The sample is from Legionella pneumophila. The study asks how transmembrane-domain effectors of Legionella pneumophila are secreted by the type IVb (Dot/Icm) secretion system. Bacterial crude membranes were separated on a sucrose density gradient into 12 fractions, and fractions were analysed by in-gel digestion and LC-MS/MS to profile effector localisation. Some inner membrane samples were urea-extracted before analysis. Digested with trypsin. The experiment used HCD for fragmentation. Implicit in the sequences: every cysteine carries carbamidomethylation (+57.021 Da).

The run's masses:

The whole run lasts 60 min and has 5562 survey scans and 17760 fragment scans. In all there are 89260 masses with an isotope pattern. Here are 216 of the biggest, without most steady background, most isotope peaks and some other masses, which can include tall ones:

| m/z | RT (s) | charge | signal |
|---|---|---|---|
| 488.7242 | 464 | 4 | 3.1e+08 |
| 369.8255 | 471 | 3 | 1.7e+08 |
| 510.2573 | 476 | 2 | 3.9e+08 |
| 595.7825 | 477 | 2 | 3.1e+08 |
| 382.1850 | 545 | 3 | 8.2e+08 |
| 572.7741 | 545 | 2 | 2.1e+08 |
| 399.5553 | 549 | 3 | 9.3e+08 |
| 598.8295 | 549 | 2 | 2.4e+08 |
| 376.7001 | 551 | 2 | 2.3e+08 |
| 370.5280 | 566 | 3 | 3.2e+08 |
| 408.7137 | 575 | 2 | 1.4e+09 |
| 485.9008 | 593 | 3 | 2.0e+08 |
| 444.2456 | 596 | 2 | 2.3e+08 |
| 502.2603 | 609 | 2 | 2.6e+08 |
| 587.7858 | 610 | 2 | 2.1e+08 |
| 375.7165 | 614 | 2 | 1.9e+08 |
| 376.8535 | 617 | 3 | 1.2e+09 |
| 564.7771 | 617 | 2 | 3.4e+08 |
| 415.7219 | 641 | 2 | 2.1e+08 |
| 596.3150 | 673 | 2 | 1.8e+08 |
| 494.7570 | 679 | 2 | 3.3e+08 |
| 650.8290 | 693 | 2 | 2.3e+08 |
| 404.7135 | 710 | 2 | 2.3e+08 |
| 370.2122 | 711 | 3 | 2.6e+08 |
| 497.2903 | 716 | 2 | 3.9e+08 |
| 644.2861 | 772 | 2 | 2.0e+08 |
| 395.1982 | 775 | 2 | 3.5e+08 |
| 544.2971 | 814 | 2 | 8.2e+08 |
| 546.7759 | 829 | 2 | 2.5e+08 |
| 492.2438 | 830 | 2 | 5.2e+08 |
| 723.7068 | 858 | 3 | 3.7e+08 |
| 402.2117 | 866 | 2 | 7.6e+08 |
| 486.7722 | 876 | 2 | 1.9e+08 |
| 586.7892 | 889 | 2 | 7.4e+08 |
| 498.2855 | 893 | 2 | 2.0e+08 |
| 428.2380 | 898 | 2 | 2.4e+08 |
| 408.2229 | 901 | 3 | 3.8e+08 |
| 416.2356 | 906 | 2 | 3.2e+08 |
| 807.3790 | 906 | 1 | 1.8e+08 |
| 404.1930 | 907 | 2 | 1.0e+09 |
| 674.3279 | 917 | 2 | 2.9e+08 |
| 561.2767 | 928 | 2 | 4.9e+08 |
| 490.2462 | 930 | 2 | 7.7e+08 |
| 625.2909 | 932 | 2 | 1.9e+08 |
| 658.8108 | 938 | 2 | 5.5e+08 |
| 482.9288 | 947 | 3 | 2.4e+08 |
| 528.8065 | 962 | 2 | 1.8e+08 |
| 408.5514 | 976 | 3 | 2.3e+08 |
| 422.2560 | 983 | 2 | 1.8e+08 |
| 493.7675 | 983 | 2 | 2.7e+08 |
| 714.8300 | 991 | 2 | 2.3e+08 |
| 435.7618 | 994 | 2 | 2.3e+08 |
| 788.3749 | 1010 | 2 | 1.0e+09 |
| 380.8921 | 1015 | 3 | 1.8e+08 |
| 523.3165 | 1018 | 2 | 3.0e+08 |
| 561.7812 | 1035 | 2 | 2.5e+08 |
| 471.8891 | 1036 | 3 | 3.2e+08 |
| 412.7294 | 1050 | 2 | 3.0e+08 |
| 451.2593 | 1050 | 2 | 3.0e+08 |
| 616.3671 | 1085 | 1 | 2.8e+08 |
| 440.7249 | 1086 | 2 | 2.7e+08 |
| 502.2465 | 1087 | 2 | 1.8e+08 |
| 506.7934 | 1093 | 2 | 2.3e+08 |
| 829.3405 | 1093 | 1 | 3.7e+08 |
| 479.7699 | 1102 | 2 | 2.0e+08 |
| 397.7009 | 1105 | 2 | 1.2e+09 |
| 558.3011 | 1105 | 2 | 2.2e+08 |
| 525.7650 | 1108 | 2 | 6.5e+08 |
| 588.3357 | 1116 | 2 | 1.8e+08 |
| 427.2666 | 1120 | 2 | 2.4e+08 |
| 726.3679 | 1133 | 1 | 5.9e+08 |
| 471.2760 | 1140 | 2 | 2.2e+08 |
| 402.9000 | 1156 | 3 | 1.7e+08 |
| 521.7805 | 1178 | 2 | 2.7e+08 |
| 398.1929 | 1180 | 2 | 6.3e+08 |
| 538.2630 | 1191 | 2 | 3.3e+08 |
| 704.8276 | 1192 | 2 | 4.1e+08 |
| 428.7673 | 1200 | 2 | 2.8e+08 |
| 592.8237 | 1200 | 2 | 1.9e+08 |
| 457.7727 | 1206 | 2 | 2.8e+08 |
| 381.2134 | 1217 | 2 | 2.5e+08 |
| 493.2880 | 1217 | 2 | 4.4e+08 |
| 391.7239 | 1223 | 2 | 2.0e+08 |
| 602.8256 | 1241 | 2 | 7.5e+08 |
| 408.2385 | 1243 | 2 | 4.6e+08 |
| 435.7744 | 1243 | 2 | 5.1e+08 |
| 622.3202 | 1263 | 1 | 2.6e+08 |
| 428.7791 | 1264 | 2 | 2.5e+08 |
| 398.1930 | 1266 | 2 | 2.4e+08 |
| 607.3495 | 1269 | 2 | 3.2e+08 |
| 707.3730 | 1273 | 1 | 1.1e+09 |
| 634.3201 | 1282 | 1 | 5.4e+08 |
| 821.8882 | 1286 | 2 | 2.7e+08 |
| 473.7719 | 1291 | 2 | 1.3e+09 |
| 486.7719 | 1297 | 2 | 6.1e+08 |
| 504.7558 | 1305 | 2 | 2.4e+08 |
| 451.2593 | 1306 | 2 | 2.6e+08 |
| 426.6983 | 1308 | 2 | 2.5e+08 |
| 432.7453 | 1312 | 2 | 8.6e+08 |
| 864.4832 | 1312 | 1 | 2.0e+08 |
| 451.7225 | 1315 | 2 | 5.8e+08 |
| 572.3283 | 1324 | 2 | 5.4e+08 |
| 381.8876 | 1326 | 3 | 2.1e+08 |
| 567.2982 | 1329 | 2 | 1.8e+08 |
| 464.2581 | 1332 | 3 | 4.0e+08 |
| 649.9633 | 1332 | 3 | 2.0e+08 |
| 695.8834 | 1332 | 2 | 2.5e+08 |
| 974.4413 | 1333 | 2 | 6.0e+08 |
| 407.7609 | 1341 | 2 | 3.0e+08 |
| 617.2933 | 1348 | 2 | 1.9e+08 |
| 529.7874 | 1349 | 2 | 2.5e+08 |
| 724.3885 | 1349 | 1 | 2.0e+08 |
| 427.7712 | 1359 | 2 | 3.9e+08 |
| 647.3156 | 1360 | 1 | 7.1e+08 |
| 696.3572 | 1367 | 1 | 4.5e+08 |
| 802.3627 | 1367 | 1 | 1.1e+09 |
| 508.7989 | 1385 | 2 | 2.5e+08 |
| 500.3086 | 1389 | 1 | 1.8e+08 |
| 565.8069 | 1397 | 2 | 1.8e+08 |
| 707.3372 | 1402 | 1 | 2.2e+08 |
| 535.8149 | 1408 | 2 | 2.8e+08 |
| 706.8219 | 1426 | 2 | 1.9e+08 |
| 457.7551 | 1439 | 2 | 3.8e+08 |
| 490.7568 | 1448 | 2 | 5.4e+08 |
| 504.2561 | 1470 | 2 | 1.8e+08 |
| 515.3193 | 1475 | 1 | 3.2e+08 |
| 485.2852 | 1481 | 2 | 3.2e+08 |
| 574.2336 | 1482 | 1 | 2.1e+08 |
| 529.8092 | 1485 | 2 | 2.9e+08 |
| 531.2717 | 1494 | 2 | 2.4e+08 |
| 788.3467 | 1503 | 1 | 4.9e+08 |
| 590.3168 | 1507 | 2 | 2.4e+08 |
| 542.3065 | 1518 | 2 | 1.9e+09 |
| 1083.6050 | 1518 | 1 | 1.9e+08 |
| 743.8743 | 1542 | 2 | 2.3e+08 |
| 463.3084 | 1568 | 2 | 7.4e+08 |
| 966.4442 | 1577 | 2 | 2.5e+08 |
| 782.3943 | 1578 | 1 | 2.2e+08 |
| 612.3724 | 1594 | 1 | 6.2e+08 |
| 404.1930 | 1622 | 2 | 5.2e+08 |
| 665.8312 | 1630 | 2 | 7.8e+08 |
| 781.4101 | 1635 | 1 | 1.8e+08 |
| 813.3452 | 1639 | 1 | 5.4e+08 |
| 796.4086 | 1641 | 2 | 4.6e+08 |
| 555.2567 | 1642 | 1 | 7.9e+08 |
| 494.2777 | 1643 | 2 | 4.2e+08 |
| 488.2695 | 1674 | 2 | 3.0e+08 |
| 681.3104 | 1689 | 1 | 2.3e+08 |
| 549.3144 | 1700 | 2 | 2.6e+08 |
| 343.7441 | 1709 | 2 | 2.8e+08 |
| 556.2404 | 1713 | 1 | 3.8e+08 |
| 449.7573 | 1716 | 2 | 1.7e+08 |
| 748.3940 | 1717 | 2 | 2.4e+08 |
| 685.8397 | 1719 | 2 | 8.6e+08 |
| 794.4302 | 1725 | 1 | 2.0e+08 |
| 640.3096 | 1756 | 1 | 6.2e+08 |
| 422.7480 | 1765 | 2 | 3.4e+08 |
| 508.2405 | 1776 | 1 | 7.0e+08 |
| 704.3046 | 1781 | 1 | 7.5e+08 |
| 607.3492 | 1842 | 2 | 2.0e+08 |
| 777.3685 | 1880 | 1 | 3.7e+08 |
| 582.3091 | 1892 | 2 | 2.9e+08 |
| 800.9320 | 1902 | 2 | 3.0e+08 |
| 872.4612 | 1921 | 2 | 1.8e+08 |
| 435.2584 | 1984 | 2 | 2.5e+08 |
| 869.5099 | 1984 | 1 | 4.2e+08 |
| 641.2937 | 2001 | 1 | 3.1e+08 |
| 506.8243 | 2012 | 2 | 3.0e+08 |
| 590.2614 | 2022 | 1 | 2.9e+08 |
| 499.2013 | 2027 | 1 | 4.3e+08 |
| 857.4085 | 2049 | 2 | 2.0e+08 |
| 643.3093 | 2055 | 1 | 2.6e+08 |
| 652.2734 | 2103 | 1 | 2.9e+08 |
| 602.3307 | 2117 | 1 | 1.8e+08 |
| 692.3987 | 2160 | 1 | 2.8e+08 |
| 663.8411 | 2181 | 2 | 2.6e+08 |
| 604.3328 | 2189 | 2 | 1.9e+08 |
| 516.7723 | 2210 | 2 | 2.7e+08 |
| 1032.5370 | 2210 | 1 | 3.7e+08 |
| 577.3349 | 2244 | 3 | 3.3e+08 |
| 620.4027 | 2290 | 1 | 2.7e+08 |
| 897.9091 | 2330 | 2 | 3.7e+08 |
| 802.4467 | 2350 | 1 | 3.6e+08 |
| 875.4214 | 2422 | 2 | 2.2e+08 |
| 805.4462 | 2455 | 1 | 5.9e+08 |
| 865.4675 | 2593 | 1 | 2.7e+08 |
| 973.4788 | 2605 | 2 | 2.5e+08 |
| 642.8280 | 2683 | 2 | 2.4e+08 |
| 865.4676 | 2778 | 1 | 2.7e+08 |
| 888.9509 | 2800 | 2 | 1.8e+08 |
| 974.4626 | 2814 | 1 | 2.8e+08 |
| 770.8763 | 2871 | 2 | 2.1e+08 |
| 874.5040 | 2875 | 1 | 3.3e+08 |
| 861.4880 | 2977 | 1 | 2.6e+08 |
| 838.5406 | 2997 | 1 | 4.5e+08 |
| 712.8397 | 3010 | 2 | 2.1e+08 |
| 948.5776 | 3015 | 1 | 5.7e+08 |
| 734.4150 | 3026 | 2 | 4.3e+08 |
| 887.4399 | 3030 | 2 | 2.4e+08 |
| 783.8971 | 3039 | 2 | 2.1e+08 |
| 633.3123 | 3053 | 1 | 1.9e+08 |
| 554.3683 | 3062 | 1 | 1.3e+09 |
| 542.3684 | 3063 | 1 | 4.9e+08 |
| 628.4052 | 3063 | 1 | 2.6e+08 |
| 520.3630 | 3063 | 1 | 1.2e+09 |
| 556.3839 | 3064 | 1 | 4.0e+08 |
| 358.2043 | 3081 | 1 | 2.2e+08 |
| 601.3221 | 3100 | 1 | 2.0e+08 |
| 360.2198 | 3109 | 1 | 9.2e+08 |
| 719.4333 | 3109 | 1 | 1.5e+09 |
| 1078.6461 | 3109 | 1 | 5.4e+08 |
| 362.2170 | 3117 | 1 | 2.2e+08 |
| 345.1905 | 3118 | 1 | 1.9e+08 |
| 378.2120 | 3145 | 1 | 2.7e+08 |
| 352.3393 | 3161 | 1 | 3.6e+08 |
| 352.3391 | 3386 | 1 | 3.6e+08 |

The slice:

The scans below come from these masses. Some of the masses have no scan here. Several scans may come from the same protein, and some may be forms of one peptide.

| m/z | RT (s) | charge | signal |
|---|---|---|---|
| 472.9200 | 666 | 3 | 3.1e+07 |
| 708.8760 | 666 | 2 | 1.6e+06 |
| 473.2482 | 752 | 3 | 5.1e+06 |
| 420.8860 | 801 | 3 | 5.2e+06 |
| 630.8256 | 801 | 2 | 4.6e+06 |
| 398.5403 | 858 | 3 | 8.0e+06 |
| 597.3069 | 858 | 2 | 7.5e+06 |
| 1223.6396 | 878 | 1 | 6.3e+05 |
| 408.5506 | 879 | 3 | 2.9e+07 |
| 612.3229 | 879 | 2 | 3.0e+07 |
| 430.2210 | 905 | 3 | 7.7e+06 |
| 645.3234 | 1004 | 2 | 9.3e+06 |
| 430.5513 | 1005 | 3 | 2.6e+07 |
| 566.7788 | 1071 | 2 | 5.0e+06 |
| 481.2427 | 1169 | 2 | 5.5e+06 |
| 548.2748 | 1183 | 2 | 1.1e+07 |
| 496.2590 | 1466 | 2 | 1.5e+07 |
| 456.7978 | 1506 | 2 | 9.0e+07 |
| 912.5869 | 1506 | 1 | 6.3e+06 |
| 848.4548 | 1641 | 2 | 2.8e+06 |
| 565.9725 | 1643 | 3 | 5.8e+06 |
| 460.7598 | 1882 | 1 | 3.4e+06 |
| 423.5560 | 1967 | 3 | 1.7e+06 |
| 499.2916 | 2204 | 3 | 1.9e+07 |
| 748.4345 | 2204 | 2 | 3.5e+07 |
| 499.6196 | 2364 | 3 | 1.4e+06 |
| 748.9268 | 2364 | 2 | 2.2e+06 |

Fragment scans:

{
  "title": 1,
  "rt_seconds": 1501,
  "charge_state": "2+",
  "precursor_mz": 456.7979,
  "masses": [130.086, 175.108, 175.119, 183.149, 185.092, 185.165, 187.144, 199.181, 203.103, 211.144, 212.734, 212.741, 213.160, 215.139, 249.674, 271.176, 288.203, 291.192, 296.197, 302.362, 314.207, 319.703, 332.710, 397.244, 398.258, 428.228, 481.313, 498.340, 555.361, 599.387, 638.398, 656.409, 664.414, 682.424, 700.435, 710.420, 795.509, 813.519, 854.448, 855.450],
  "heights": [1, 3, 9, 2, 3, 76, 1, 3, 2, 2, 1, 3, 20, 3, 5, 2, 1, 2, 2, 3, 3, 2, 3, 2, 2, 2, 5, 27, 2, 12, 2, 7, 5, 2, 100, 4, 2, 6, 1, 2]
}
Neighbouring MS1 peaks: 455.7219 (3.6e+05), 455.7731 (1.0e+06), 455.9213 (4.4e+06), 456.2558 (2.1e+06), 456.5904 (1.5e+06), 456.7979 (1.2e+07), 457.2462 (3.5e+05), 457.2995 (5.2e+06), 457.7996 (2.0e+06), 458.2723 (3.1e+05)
Annotated peaks: 175.119 = y1, 288.203 = y2, 498.340 = y4, 249.674 = y4^2, 599.387 = y5, 700.435 = y6, 813.519 = y7, 213.160 = b2, 314.207 = b3, 271.176 = y2-NH3, 481.313 = y4-NH3, 291.192 = y5-H2O^2, 682.424 = y6-H2O, 795.509 = y7-H2O, 398.258 = y7-H2O^2, 296.197 = b3-H2O, 397.244 = b4-H2O, 185.165 = a2, 175.108 = internal-TT-CO, 183.149 = internal-PI-CO, 185.092 = internal-TT-H2O, 187.144 = internal-IT-CO, 203.103 = internal-TT, 211.144 = internal-PI, 215.139 = internal-IT
Interpretation: VITTPILR
Reliability: 0.99
Source protein: YggT family protein (JBJ86_13095, A0AAN5PHR5)

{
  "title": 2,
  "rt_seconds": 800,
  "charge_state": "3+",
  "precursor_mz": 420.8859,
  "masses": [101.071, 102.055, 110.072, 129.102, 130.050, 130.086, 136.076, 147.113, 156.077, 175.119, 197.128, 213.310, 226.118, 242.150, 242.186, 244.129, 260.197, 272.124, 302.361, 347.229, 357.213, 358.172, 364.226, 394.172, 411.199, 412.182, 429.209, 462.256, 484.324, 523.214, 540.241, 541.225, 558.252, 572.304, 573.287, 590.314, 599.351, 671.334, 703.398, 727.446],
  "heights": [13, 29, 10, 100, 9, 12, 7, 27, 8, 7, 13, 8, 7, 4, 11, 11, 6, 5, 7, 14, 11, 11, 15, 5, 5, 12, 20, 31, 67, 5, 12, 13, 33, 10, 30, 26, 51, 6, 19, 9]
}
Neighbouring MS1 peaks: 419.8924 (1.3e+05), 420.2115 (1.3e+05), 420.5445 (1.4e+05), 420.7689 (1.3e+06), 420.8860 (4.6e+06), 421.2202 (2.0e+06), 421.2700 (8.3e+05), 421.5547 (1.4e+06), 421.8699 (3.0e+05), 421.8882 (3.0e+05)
Annotated peaks: 147.113 = y1, 260.197 = y2, 347.229 = y3, 462.256 = y4, 590.314 = y5, 703.398 = y6, 244.129 = b2, 358.172 = b3, 429.209 = b4, 558.252 = b5, 671.334 = b6, 129.102 = y1-H2O, 130.086 = y1-NH3, 242.186 = y2-H2O, 572.304 = y5-H2O, 573.287 = y5-NH3, 226.118 = b2-H2O, 411.199 = b4-H2O, 412.182 = b4-NH3, 540.241 = b5-H2O, 541.225 = b5-NH3, 242.150 = internal-LQ, 101.071 = immonium Q, 102.055 = immonium E
Interpretation: KDNAELQDSLK
Reliability: 0.99
Source protein: Secreted endonuclease (JBJ86_02265, Q9S4T4)

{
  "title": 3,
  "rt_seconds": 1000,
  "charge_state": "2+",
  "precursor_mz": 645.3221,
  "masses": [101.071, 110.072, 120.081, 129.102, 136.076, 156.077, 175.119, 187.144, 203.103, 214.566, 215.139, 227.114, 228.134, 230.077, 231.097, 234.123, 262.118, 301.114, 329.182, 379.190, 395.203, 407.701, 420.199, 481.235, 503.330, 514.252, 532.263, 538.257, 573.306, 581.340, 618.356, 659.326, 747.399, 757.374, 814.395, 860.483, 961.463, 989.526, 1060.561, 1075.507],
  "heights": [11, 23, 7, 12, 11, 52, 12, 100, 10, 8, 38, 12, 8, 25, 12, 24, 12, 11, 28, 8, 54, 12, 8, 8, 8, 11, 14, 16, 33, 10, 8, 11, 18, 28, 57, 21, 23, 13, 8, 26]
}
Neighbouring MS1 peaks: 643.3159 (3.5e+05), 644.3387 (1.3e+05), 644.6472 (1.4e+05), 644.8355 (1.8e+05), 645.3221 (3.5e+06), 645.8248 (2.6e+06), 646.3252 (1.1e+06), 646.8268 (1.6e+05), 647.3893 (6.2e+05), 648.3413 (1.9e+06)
Annotated peaks: 175.119 = y1, 503.330 = y4, 618.356 = y5, 747.399 = y6, 860.483 = y7, 989.526 = y8, 1060.561 = y9, 230.077 = b2, 301.114 = b3
Interpretation: DNAELQ(deam)DSLKR
Reliability: 0.99
Source protein: Secreted endonuclease (JBJ86_02265, Q9S4T4)

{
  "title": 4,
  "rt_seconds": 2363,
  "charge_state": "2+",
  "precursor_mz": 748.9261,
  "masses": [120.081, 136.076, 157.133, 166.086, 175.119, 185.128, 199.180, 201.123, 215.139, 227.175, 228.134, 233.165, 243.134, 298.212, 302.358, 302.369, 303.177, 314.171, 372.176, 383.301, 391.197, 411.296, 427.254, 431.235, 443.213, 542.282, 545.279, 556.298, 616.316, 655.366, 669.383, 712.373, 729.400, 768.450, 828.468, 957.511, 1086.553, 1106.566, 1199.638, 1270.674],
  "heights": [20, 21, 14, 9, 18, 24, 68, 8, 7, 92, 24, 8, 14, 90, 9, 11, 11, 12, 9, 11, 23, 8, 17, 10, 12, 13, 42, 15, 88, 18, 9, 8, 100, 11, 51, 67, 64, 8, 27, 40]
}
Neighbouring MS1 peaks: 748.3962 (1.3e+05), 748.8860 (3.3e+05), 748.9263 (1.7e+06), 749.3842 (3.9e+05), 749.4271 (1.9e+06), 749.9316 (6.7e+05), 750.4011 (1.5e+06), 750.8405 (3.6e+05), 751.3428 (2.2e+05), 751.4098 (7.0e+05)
Annotated peaks: 175.119 = y1, 303.177 = y2, 431.235 = y3, 545.279 = y4, 616.316 = y5, 729.400 = y6, 828.468 = y7, 957.511 = y8, 1086.553 = y9, 1199.638 = y10, 1270.674 = y11, 227.175 = b2, 298.212 = b3, 411.296 = b4, 669.383 = b6, 768.450 = b7, 712.373 = y6-NH3, 199.180 = a2, 383.301 = a4, 157.133 = internal-LA-CO, 185.128 = internal-LA, 215.139 = internal-LQ(deam)-CO, 243.134 = internal-LQ(deam), 314.171 = internal-ALQ(deam), 372.176 = internal-LQ(deam)E, 427.254 = internal-LALQ(deam), 443.213 = internal-ALQ(deam)E
Interpretation: ILALQ(deam)EVIANQQR
Reliability: 0.99
Source protein: Secreted endonuclease (JBJ86_02265, Q9S4T4)

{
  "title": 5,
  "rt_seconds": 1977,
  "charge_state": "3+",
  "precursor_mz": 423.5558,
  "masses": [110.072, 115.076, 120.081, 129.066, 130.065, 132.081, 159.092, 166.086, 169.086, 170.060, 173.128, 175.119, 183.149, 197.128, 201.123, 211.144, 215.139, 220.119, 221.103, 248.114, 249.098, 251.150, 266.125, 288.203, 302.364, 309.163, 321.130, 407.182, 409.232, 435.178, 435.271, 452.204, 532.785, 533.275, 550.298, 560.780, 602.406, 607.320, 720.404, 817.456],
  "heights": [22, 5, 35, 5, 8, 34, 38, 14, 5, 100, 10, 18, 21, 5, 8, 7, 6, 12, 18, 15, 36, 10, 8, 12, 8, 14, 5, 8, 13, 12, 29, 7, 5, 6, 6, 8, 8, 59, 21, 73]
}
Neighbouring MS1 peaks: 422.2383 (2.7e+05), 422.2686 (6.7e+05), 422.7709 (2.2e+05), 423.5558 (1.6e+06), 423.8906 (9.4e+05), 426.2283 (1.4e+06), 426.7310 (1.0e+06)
Annotated peaks: 175.119 = y1, 288.203 = y2, 435.271 = y3, 550.298 = y4, 607.320 = y5, 720.404 = y6, 817.456 = y7, 409.232 = y7^2, 452.204 = b3, 533.275 = y4-NH3, 532.785 = y9-H2O^2, 435.178 = b3-NH3, 266.125 = b4-H2O^2, 183.149 = internal-PL-CO, 211.144 = internal-PL, 110.072 = immonium H, 120.081 = immonium F, 159.092 = immonium W
Interpretation: WQHPLGDFLR
Reliability: 0.99
Source protein: YggT family protein (JBJ86_13095, A0AAN5PHR5)

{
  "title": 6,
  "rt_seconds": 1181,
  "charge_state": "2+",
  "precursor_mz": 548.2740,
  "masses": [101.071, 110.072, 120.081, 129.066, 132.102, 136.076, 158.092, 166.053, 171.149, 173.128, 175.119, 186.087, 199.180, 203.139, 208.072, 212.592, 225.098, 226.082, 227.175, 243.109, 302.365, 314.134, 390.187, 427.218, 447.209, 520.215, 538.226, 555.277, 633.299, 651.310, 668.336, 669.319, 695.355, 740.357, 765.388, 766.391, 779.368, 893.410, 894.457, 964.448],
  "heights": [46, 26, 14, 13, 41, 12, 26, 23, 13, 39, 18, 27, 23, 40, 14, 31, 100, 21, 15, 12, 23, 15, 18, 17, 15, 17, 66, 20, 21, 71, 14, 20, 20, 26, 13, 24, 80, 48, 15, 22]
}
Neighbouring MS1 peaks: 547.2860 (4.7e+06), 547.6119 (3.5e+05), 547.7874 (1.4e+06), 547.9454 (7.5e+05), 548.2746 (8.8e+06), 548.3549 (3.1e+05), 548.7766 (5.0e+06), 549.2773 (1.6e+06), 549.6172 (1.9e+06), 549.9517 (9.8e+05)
Annotated peaks: 132.102 = y1, 203.139 = y2, 225.098 = b2, 538.226 = b5, 651.310 = b6, 779.368 = b7, 390.187 = b7^2, 893.410 = b8, 447.209 = b8^2, 964.448 = b9, 520.215 = b5-H2O, 633.299 = b6-H2O, 158.092 = internal-NA-CO, 186.087 = internal-NA, 243.109 = internal-QN, 314.134 = internal-PSE, 427.218 = internal-PSEL, 555.277 = internal-PSELQ, 669.319 = internal-PSELQN, 101.071 = immonium Q, 110.072 = immonium H
Interpretation: SHPSELQNAL
Reliability: 0.99
Source protein: Secreted endonuclease (JBJ86_02265, Q9S4T4)

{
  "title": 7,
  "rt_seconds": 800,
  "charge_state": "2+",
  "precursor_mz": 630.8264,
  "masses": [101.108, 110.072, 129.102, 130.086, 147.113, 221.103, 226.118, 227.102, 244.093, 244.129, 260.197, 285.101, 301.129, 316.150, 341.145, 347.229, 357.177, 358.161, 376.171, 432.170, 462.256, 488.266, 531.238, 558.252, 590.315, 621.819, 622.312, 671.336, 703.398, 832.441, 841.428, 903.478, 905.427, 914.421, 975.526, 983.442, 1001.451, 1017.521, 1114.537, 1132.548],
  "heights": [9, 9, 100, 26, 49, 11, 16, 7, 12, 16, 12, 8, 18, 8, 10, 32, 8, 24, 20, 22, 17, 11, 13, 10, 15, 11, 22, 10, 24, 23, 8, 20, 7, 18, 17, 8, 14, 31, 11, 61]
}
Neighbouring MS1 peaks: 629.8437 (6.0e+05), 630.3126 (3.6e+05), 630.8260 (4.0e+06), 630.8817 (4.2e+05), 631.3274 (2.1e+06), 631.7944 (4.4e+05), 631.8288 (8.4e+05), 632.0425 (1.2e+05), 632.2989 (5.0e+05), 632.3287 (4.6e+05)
The same neutral mass as scan 2, at another charge and at about the same time. Recurring here: scan 2's b5, b6, y1, y2, y3, y4, y5 and y6.
Annotated peaks: 147.113 = y1, 260.197 = y2, 347.229 = y3, 462.256 = y4, 590.315 = y5, 703.398 = y6, 832.441 = y7, 903.478 = y8, 1017.521 = y9, 1132.548 = y10, 244.129 = b2, 558.252 = b5, 671.336 = b6, 914.421 = b8, 1001.451 = b9, 1114.537 = b10, 129.102 = y1-H2O, 130.086 = y1-NH3, 226.118 = b2-H2O, 227.102 = b2-NH3, 341.145 = b3-NH3, 983.442 = b9-H2O, 101.108 = a1, 621.819 = precursor-H2O^2, 622.312 = precursor-NH3^2, 244.093 = internal-QD, 316.150 = internal-DSL, 357.177 = internal-LQD
Interpretation: KDNAELQDSLK
Reliability: 0.99
Source protein: Secreted endonuclease (JBJ86_02265, Q9S4T4)

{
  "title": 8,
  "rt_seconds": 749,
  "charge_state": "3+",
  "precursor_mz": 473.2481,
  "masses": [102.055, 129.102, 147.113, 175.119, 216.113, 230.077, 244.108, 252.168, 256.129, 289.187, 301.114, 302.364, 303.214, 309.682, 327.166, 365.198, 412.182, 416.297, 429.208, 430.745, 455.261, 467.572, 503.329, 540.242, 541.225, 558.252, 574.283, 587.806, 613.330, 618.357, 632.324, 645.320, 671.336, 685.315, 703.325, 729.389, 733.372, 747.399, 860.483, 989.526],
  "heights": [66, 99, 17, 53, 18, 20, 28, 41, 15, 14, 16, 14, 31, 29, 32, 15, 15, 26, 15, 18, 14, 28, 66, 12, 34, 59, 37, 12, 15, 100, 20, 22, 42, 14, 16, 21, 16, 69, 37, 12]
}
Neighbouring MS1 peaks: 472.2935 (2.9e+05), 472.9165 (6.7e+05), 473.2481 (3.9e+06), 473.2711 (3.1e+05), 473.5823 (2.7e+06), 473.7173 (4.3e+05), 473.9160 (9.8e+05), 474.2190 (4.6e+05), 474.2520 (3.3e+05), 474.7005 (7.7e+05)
Compared with scan 3, the neutral mass is about 128.09 Da heavier. The peaks in common include that scan's y1, y4, y5, y6, y7 and y8. Shifted by that mass: scan 3's b3 to 429.208 (b4 here).
Annotated peaks: 175.119 = y1, 303.214 = y2, 416.297 = y3, 503.329 = y4, 252.168 = y4^2, 618.357 = y5, 309.682 = y5^2, 747.399 = y6, 860.483 = y7, 430.745 = y7^2, 989.526 = y8, 587.806 = y10^2, 645.320 = y11^2, 429.208 = b4, 558.252 = b5, 671.336 = b6, 729.389 = y6-H2O, 365.198 = y6-H2O^2, 412.182 = b4-NH3, 540.242 = b5-H2O, 541.225 = b5-NH3, 327.166 = b6-H2O^2, 467.572 = precursor-NH3^3, 230.077 = internal-DN, 301.114 = internal-DNA, 102.055 = immonium E
Interpretation: KDNAELQ(deam)DSLKR
Reliability: 0.99
Source protein: Secreted endonuclease (JBJ86_02265, Q9S4T4)

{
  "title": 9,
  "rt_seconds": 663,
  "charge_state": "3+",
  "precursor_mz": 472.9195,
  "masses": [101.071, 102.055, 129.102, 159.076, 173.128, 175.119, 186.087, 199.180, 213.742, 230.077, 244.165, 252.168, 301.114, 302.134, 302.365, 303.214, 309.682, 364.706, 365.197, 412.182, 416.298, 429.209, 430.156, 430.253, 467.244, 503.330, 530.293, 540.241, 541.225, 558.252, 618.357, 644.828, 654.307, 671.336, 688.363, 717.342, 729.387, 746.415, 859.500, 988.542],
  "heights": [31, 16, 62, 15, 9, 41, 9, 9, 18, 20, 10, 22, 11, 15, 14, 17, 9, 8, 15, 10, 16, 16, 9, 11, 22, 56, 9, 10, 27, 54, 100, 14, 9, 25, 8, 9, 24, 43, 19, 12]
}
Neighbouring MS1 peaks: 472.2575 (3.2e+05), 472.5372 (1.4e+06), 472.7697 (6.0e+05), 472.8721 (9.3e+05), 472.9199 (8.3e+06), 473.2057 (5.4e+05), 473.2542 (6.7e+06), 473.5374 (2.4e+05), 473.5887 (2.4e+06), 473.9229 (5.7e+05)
Against scan 8, this peptide measures about 0.99 Da lighter. Recurring here: scan 8's b6, y1, y2, y3, y4, y4^2, y5 and y5^2. Shifted by that mass, divided by the ion's charge: scan 8's y6 to 746.415, y7 to 859.500, y7^2 to 430.253, y8 to 988.542, y11^2 to 644.828.
Annotated peaks: 175.119 = y1, 303.214 = y2, 416.298 = y3, 503.330 = y4, 252.168 = y4^2, 618.357 = y5, 309.682 = y5^2, 746.415 = y6, 859.500 = y7, 430.253 = y7^2, 988.542 = y8, 530.293 = y9^2, 644.828 = y11^2, 429.209 = b4, 558.252 = b5, 671.336 = b6, 729.387 = y6-NH3, 364.706 = y6-H2O^2, 365.197 = y6-NH3^2, 412.182 = b4-NH3, 540.241 = b5-H2O, 541.225 = b5-NH3, 654.307 = b6-NH3, 467.244 = precursor-NH3^3, 186.087 = internal-NA, 230.077 = internal-DN, 301.114 = internal-DNA, 430.156 = internal-DNAE, 101.071 = immonium Q, 102.055 = immonium E
Interpretation: KDNAELQDSLKR
Reliability: 0.99
Source protein: Secreted endonuclease (JBJ86_02265, Q9S4T4)

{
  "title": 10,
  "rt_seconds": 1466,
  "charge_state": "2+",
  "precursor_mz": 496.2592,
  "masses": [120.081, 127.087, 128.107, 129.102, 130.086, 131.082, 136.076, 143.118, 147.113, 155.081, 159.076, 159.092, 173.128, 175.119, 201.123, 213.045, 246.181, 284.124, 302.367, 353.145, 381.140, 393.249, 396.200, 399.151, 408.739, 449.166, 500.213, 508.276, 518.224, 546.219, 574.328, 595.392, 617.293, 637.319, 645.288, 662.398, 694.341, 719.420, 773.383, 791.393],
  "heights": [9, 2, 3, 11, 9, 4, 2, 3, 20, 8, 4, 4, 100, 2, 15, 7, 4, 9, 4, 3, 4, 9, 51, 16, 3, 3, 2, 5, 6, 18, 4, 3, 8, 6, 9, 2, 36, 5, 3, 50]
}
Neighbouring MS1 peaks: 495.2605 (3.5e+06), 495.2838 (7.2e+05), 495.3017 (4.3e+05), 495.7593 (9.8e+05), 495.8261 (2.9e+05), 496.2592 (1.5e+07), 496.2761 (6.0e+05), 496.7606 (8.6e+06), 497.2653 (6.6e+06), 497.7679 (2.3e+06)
Annotated peaks: 147.113 = y1, 246.181 = y2, 393.249 = y3, 508.276 = y4, 637.319 = y5, 694.341 = y6, 791.393 = y7, 396.200 = y7^2, 201.123 = b2, 129.102 = y1-H2O, 130.086 = y1-NH3, 773.383 = y7-H2O, 173.128 = a2, 127.087 = internal-PG-CO, 155.081 = internal-PG, 284.124 = internal-PGE, 399.151 = internal-PGED, 449.166 = internal-GEDF, 546.219 = internal-PGEDF, 645.288 = internal-PGEDFV, 120.081 = immonium F
Interpretation: SIPGEDFVK
Reliability: 0.99
Source protein: Cell shape-determining protein MreC (mreC, A0A0C9NKP6)

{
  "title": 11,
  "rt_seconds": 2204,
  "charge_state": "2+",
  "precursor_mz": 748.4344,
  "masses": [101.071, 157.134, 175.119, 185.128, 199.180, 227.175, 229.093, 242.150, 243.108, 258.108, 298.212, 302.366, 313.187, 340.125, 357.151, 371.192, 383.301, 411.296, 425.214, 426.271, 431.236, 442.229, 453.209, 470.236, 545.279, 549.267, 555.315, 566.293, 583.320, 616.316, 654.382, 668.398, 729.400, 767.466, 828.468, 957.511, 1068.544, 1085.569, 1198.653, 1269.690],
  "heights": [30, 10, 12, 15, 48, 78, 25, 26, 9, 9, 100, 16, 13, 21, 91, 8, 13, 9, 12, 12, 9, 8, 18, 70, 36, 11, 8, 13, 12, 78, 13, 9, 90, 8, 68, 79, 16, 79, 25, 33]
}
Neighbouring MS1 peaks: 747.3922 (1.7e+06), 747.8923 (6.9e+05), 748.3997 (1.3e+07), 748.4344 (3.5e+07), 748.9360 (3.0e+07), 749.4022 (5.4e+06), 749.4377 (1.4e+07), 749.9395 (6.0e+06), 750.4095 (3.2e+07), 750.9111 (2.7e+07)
Against scan 4, this peptide measures about 0.98 Da lighter. Shared peaks include that scan's b4, y1, y3, y4, y5, y6, y7 and y8. Moved by the same mass: that scan's b6 to 668.398, b7 to 767.466, y9 to 1085.569, y10 to 1198.653, y11 to 1269.690.
Annotated peaks: 175.119 = y1, 431.236 = y3, 545.279 = y4, 616.316 = y5, 729.400 = y6, 828.468 = y7, 957.511 = y8, 1085.569 = y9, 1198.653 = y10, 1269.690 = y11, 227.175 = b2, 298.212 = b3, 411.296 = b4, 668.398 = b6, 767.466 = b7, 1068.544 = y9-NH3, 199.180 = a2, 383.301 = a4, 157.134 = internal-LA-CO, 185.128 = internal-LA, 242.150 = internal-LQ, 243.108 = internal-NQ, 258.108 = internal-QE, 313.187 = internal-ALQ, 371.192 = internal-LQE, 426.271 = internal-LALQ, 442.229 = internal-ALQE, 101.071 = immonium Q
Interpretation: ILALQEVIANQQR
Reliability: 0.99
Source protein: Secreted endonuclease (JBJ86_02265, Q9S4T4)

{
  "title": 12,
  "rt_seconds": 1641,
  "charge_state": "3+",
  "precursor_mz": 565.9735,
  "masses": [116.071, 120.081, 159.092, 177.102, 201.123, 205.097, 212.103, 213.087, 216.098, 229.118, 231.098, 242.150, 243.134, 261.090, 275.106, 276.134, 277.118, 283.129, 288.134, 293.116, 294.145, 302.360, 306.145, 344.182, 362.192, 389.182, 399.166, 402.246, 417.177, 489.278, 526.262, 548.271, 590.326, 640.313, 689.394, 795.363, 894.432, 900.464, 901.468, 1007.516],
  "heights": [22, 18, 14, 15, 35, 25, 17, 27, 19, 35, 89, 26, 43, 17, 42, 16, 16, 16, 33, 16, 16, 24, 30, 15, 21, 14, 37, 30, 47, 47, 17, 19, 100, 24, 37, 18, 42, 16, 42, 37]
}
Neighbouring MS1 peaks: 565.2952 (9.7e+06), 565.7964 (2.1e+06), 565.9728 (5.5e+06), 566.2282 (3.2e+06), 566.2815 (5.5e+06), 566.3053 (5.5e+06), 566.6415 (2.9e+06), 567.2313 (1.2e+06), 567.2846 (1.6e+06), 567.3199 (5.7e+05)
Annotated peaks: 402.246 = y4, 489.278 = y5, 590.326 = y6, 689.394 = y7, 526.262 = b5, 795.363 = b8, 894.432 = b9, 1007.516 = b10, 389.182 = b8-H2O^2
Interpretation: TSSIHPGDVLVTSGLGR
Reliability: 0.90
Source protein: Cell shape-determining protein MreC (mreC, A0A0C9NKP6)

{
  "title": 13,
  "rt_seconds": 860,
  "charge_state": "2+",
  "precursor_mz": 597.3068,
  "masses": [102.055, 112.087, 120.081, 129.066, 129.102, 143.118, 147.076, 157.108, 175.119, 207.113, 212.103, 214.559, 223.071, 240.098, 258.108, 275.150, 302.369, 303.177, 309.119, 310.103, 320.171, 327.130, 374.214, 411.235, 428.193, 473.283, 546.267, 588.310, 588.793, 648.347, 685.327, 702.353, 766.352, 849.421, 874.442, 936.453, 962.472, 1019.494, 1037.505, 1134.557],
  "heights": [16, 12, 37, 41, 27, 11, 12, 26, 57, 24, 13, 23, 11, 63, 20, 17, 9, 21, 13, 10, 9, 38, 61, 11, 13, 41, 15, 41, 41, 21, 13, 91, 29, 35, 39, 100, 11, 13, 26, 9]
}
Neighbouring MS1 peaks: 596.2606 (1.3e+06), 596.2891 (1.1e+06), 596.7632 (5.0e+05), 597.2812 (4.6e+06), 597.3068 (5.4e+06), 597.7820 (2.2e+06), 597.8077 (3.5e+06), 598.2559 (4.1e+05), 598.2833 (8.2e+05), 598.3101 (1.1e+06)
Annotated peaks: 175.119 = y1, 648.347 = y6, 874.442 = y8, 1037.505 = y9, 320.171 = b2, 546.267 = b4, 766.352 = b6, 962.472 = b8, 1019.494 = b9, 157.108 = y1-H2O, 411.235 = y4-NH3, 588.793 = precursor-NH3^2, 102.055 = immonium E, 112.087 = immonium R-NH3
Interpretation: RYPEGYPVGR
Reliability: 0.99
Source protein: Cell shape-determining protein MreC (mreC, A0A0C9NKP6)

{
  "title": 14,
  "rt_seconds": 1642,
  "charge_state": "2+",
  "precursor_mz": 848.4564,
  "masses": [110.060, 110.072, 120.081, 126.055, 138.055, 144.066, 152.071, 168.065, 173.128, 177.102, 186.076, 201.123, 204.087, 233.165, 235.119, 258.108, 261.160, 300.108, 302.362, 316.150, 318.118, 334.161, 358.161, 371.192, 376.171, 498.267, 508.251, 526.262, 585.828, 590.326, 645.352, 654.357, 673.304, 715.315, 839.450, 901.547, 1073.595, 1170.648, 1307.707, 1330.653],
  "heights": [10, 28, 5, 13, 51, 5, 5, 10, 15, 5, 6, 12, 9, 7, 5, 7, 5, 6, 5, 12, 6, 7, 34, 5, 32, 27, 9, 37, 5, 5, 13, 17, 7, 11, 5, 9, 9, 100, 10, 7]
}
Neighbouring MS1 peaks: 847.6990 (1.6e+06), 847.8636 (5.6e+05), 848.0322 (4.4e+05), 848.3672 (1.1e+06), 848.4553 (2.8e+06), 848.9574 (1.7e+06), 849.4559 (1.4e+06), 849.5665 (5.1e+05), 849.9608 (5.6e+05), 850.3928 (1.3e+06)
Annotated peaks: 590.326 = y6, 901.547 = y9, 1073.595 = y11, 1170.648 = y12, 585.828 = y12^2, 1307.707 = y13, 654.357 = y13^2, 526.262 = b5, 645.352 = y13-H2O^2, 258.108 = b3-H2O, 371.192 = b4-H2O, 508.251 = b5-H2O, 498.267 = a5, 839.450 = precursor-H2O^2, 173.128 = internal-SI-CO, 201.123 = internal-SI, 235.119 = internal-HP, 110.072 = immonium H
Interpretation: TSSIHPGDVLVTSGLGR
Reliability: 0.90
Source protein: Cell shape-determining protein MreC (mreC, A0A0C9NKP6)

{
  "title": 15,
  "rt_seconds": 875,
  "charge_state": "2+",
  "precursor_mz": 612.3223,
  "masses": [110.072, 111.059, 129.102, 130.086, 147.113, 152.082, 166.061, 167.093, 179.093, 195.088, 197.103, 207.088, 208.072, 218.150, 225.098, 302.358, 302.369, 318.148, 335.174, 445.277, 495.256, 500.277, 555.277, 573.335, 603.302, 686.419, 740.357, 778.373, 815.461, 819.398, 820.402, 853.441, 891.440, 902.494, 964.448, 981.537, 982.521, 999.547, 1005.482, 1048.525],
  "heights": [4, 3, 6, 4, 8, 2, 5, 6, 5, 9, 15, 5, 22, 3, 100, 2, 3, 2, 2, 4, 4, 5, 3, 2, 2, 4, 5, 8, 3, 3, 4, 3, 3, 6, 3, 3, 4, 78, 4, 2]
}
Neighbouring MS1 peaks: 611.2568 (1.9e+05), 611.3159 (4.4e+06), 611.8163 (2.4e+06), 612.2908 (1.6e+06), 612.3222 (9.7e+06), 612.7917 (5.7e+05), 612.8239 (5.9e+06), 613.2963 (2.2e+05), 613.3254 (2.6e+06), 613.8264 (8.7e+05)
Annotated peaks: 147.113 = y1, 445.277 = y4, 573.335 = y5, 686.419 = y6, 815.461 = y7, 902.494 = y8, 999.547 = y9, 500.277 = y9^2, 225.098 = b2, 964.448 = b9, 129.102 = y1-H2O, 130.086 = y1-NH3, 981.537 = y9-H2O, 982.521 = y9-NH3, 207.088 = b2-H2O, 197.103 = a2, 555.277 = internal-PSELQ, 110.072 = immonium H
Interpretation: SHPSELQNALK
Reliability: 0.99
Source protein: Secreted endonuclease (JBJ86_02265, Q9S4T4)

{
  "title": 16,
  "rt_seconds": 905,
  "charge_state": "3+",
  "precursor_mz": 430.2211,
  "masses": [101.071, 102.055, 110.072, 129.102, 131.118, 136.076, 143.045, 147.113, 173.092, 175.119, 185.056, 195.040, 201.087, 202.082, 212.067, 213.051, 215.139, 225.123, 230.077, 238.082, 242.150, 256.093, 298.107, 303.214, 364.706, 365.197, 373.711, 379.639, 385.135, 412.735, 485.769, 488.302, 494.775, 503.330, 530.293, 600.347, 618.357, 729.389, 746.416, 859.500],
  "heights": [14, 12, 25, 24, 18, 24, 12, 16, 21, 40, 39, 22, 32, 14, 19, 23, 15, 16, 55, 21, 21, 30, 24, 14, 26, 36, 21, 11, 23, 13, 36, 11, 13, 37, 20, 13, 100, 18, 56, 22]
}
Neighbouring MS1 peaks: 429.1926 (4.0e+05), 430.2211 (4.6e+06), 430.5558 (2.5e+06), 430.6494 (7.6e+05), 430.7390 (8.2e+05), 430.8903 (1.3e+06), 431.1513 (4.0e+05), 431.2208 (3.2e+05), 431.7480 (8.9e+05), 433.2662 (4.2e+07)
Compared with scan 3, the neutral mass is about 0.99 Da lighter. The peaks in common include scan 3's b2, y1, y4 and y5. Moved by the same mass: that scan's y6 to 746.416, y7 to 859.500.
Annotated peaks: 175.119 = y1, 303.214 = y2, 503.330 = y4, 618.357 = y5, 746.416 = y6, 373.711 = y6^2, 859.500 = y7, 494.775 = y8^2, 530.293 = y9^2, 230.077 = b2, 600.347 = y5-H2O, 729.389 = y6-NH3, 364.706 = y6-H2O^2, 365.197 = y6-NH3^2, 485.769 = y8-H2O^2, 212.067 = b2-H2O, 213.051 = b2-NH3, 202.082 = a2, 173.092 = internal-AE-CO, 201.087 = internal-AE, 242.150 = internal-LQ, 101.071 = immonium Q, 102.055 = immonium E
Interpretation: DNAELQDSLKR
Reliability: 0.99
Source protein: Secreted endonuclease (JBJ86_02265, Q9S4T4)

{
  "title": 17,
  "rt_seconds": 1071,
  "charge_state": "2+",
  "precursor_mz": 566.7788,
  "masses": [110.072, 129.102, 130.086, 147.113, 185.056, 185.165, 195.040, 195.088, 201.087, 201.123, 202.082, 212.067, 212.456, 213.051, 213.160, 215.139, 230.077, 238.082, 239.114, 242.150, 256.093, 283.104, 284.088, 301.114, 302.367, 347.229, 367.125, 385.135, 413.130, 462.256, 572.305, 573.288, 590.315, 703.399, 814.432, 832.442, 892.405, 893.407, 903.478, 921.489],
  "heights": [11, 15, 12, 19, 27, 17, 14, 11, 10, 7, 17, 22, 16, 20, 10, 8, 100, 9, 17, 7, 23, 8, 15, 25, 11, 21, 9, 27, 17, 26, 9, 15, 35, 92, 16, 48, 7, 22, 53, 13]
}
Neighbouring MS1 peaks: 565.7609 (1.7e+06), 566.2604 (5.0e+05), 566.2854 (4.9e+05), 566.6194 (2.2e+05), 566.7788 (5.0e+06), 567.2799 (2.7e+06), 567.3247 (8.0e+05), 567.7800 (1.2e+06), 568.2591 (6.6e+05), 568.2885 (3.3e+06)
Compared with scan 2, this peptide measures about 128.09 Da lighter. The peaks in common include that scan's y1, y3, y4, y5 and y6. Shifted by that mass: that scan's b3 to 230.077 (b2 here), b4 to 301.114 (b3 here).
Annotated peaks: 147.113 = y1, 347.229 = y3, 462.256 = y4, 590.315 = y5, 703.399 = y6, 832.442 = y7, 903.478 = y8, 230.077 = b2, 301.114 = b3, 129.102 = y1-H2O, 130.086 = y1-NH3, 572.305 = y5-H2O, 573.288 = y5-NH3, 814.432 = y7-H2O, 212.067 = b2-H2O, 213.051 = b2-NH3, 283.104 = b3-H2O, 284.088 = b3-NH3, 413.130 = b4-NH3, 202.082 = a2, 201.087 = internal-AE, 201.123 = internal-SL, 242.150 = internal-LQ
Interpretation: DNAELQDSLK
Reliability: 0.99
Source protein: Secreted endonuclease (JBJ86_02265, Q9S4T4)

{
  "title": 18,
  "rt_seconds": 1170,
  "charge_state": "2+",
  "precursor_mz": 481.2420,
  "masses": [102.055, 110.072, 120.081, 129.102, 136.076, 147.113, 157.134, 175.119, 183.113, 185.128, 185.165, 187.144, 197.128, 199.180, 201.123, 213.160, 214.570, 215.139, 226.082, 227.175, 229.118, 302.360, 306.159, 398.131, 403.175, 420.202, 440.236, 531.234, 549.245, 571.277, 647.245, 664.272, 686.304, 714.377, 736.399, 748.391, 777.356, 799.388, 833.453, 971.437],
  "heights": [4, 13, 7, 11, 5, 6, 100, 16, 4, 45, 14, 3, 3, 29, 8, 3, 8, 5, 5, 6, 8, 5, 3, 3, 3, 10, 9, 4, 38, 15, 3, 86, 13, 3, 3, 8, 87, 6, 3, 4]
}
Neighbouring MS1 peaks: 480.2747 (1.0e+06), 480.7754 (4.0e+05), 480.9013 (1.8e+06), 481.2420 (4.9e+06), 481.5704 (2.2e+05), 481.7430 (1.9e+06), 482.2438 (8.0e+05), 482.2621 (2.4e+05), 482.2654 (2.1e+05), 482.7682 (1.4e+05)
Annotated peaks: 175.119 = y1, 306.159 = y2, 420.202 = y3, 549.245 = y4, 664.272 = y5, 777.356 = y6, 185.128 = b2, 403.175 = y3-NH3, 531.234 = y4-H2O, 647.245 = y5-NH3, 157.134 = a2, 199.180 = internal-LI-CO, 201.123 = internal-ID-CO, 227.175 = internal-LI, 229.118 = internal-ID, 102.055 = immonium E
Interpretation: ALIDENMR
Reliability: 0.99
Source protein: Cell shape-determining protein MreC (mreC, A0A0C9NKP6)

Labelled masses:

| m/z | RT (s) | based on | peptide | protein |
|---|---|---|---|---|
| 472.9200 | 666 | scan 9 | KDNAELQDSLKR | Secreted endonuclease (Q9S4T4) |
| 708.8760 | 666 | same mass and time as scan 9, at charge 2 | KDNAELQDSLKR | Secreted endonuclease (Q9S4T4) |
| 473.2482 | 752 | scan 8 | KDNAELQ(deam)DSLKR | Secreted endonuclease (Q9S4T4) |
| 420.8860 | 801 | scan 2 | KDNAELQDSLK | Secreted endonuclease (Q9S4T4) |
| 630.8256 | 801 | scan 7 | KDNAELQDSLK | Secreted endonuclease (Q9S4T4) |
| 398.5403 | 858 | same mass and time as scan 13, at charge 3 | RYPEGYPVGR | mreC |
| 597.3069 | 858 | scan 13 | RYPEGYPVGR | mreC |
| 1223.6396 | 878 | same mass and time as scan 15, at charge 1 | SHPSELQNALK | Secreted endonuclease (Q9S4T4) |
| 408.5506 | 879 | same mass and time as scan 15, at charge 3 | SHPSELQNALK | Secreted endonuclease (Q9S4T4) |
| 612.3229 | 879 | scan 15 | SHPSELQNALK | Secreted endonuclease (Q9S4T4) |
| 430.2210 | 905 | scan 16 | DNAELQDSLKR | Secreted endonuclease (Q9S4T4) |
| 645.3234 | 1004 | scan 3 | DNAELQ(deam)DSLKR | Secreted endonuclease (Q9S4T4) |
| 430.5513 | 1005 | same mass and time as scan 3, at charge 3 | DNAELQ(deam)DSLKR | Secreted endonuclease (Q9S4T4) |
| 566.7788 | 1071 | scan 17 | DNAELQDSLK | Secreted endonuclease (Q9S4T4) |
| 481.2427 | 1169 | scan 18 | ALIDENMR | mreC |
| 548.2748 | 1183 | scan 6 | SHPSELQNAL | Secreted endonuclease (Q9S4T4) |
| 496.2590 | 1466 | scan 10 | SIPGEDFVK | mreC |
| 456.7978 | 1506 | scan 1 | VITTPILR | YggT family protein (A0AAN5PHR5) |
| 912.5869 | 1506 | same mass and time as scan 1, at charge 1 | VITTPILR | YggT family protein (A0AAN5PHR5) |
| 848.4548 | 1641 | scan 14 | TSSIHPGDVLVTSGLGR | mreC |
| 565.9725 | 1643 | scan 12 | TSSIHPGDVLVTSGLGR | mreC |
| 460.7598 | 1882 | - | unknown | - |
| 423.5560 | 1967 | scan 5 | WQHPLGDFLR | YggT family protein (A0AAN5PHR5) |
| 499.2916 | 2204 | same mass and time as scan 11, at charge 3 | ILALQEVIANQQR | Secreted endonuclease (Q9S4T4) |
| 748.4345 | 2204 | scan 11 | ILALQEVIANQQR | Secreted endonuclease (Q9S4T4) |
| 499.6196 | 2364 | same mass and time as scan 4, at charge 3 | ILALQ(deam)EVIANQQR | Secreted endonuclease (Q9S4T4) |
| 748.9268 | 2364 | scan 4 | ILALQ(deam)EVIANQQR | Secreted endonuclease (Q9S4T4) |

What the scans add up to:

- Scans 1 and 5: 2 peptides of YggT family protein (JBJ86_13095, A0AAN5PHR5). These scans cover residues 135-152 of its 191 residues.
- Scans 2, 3, 4, 6, 7, 8, 9, 11, 15, 16 and 17: 7 peptides of Secreted endonuclease (JBJ86_02265, Q9S4T4). These scans cover residues 28-38, 78-90 and 96-107 of its 127 residues.
- Scans 10, 12, 13, 14 and 18: 4 peptides of Cell shape-determining protein MreC (mreC, A0A0C9NKP6). These scans cover residues 81-88, 220-246 and 252-260 of its 302 residues.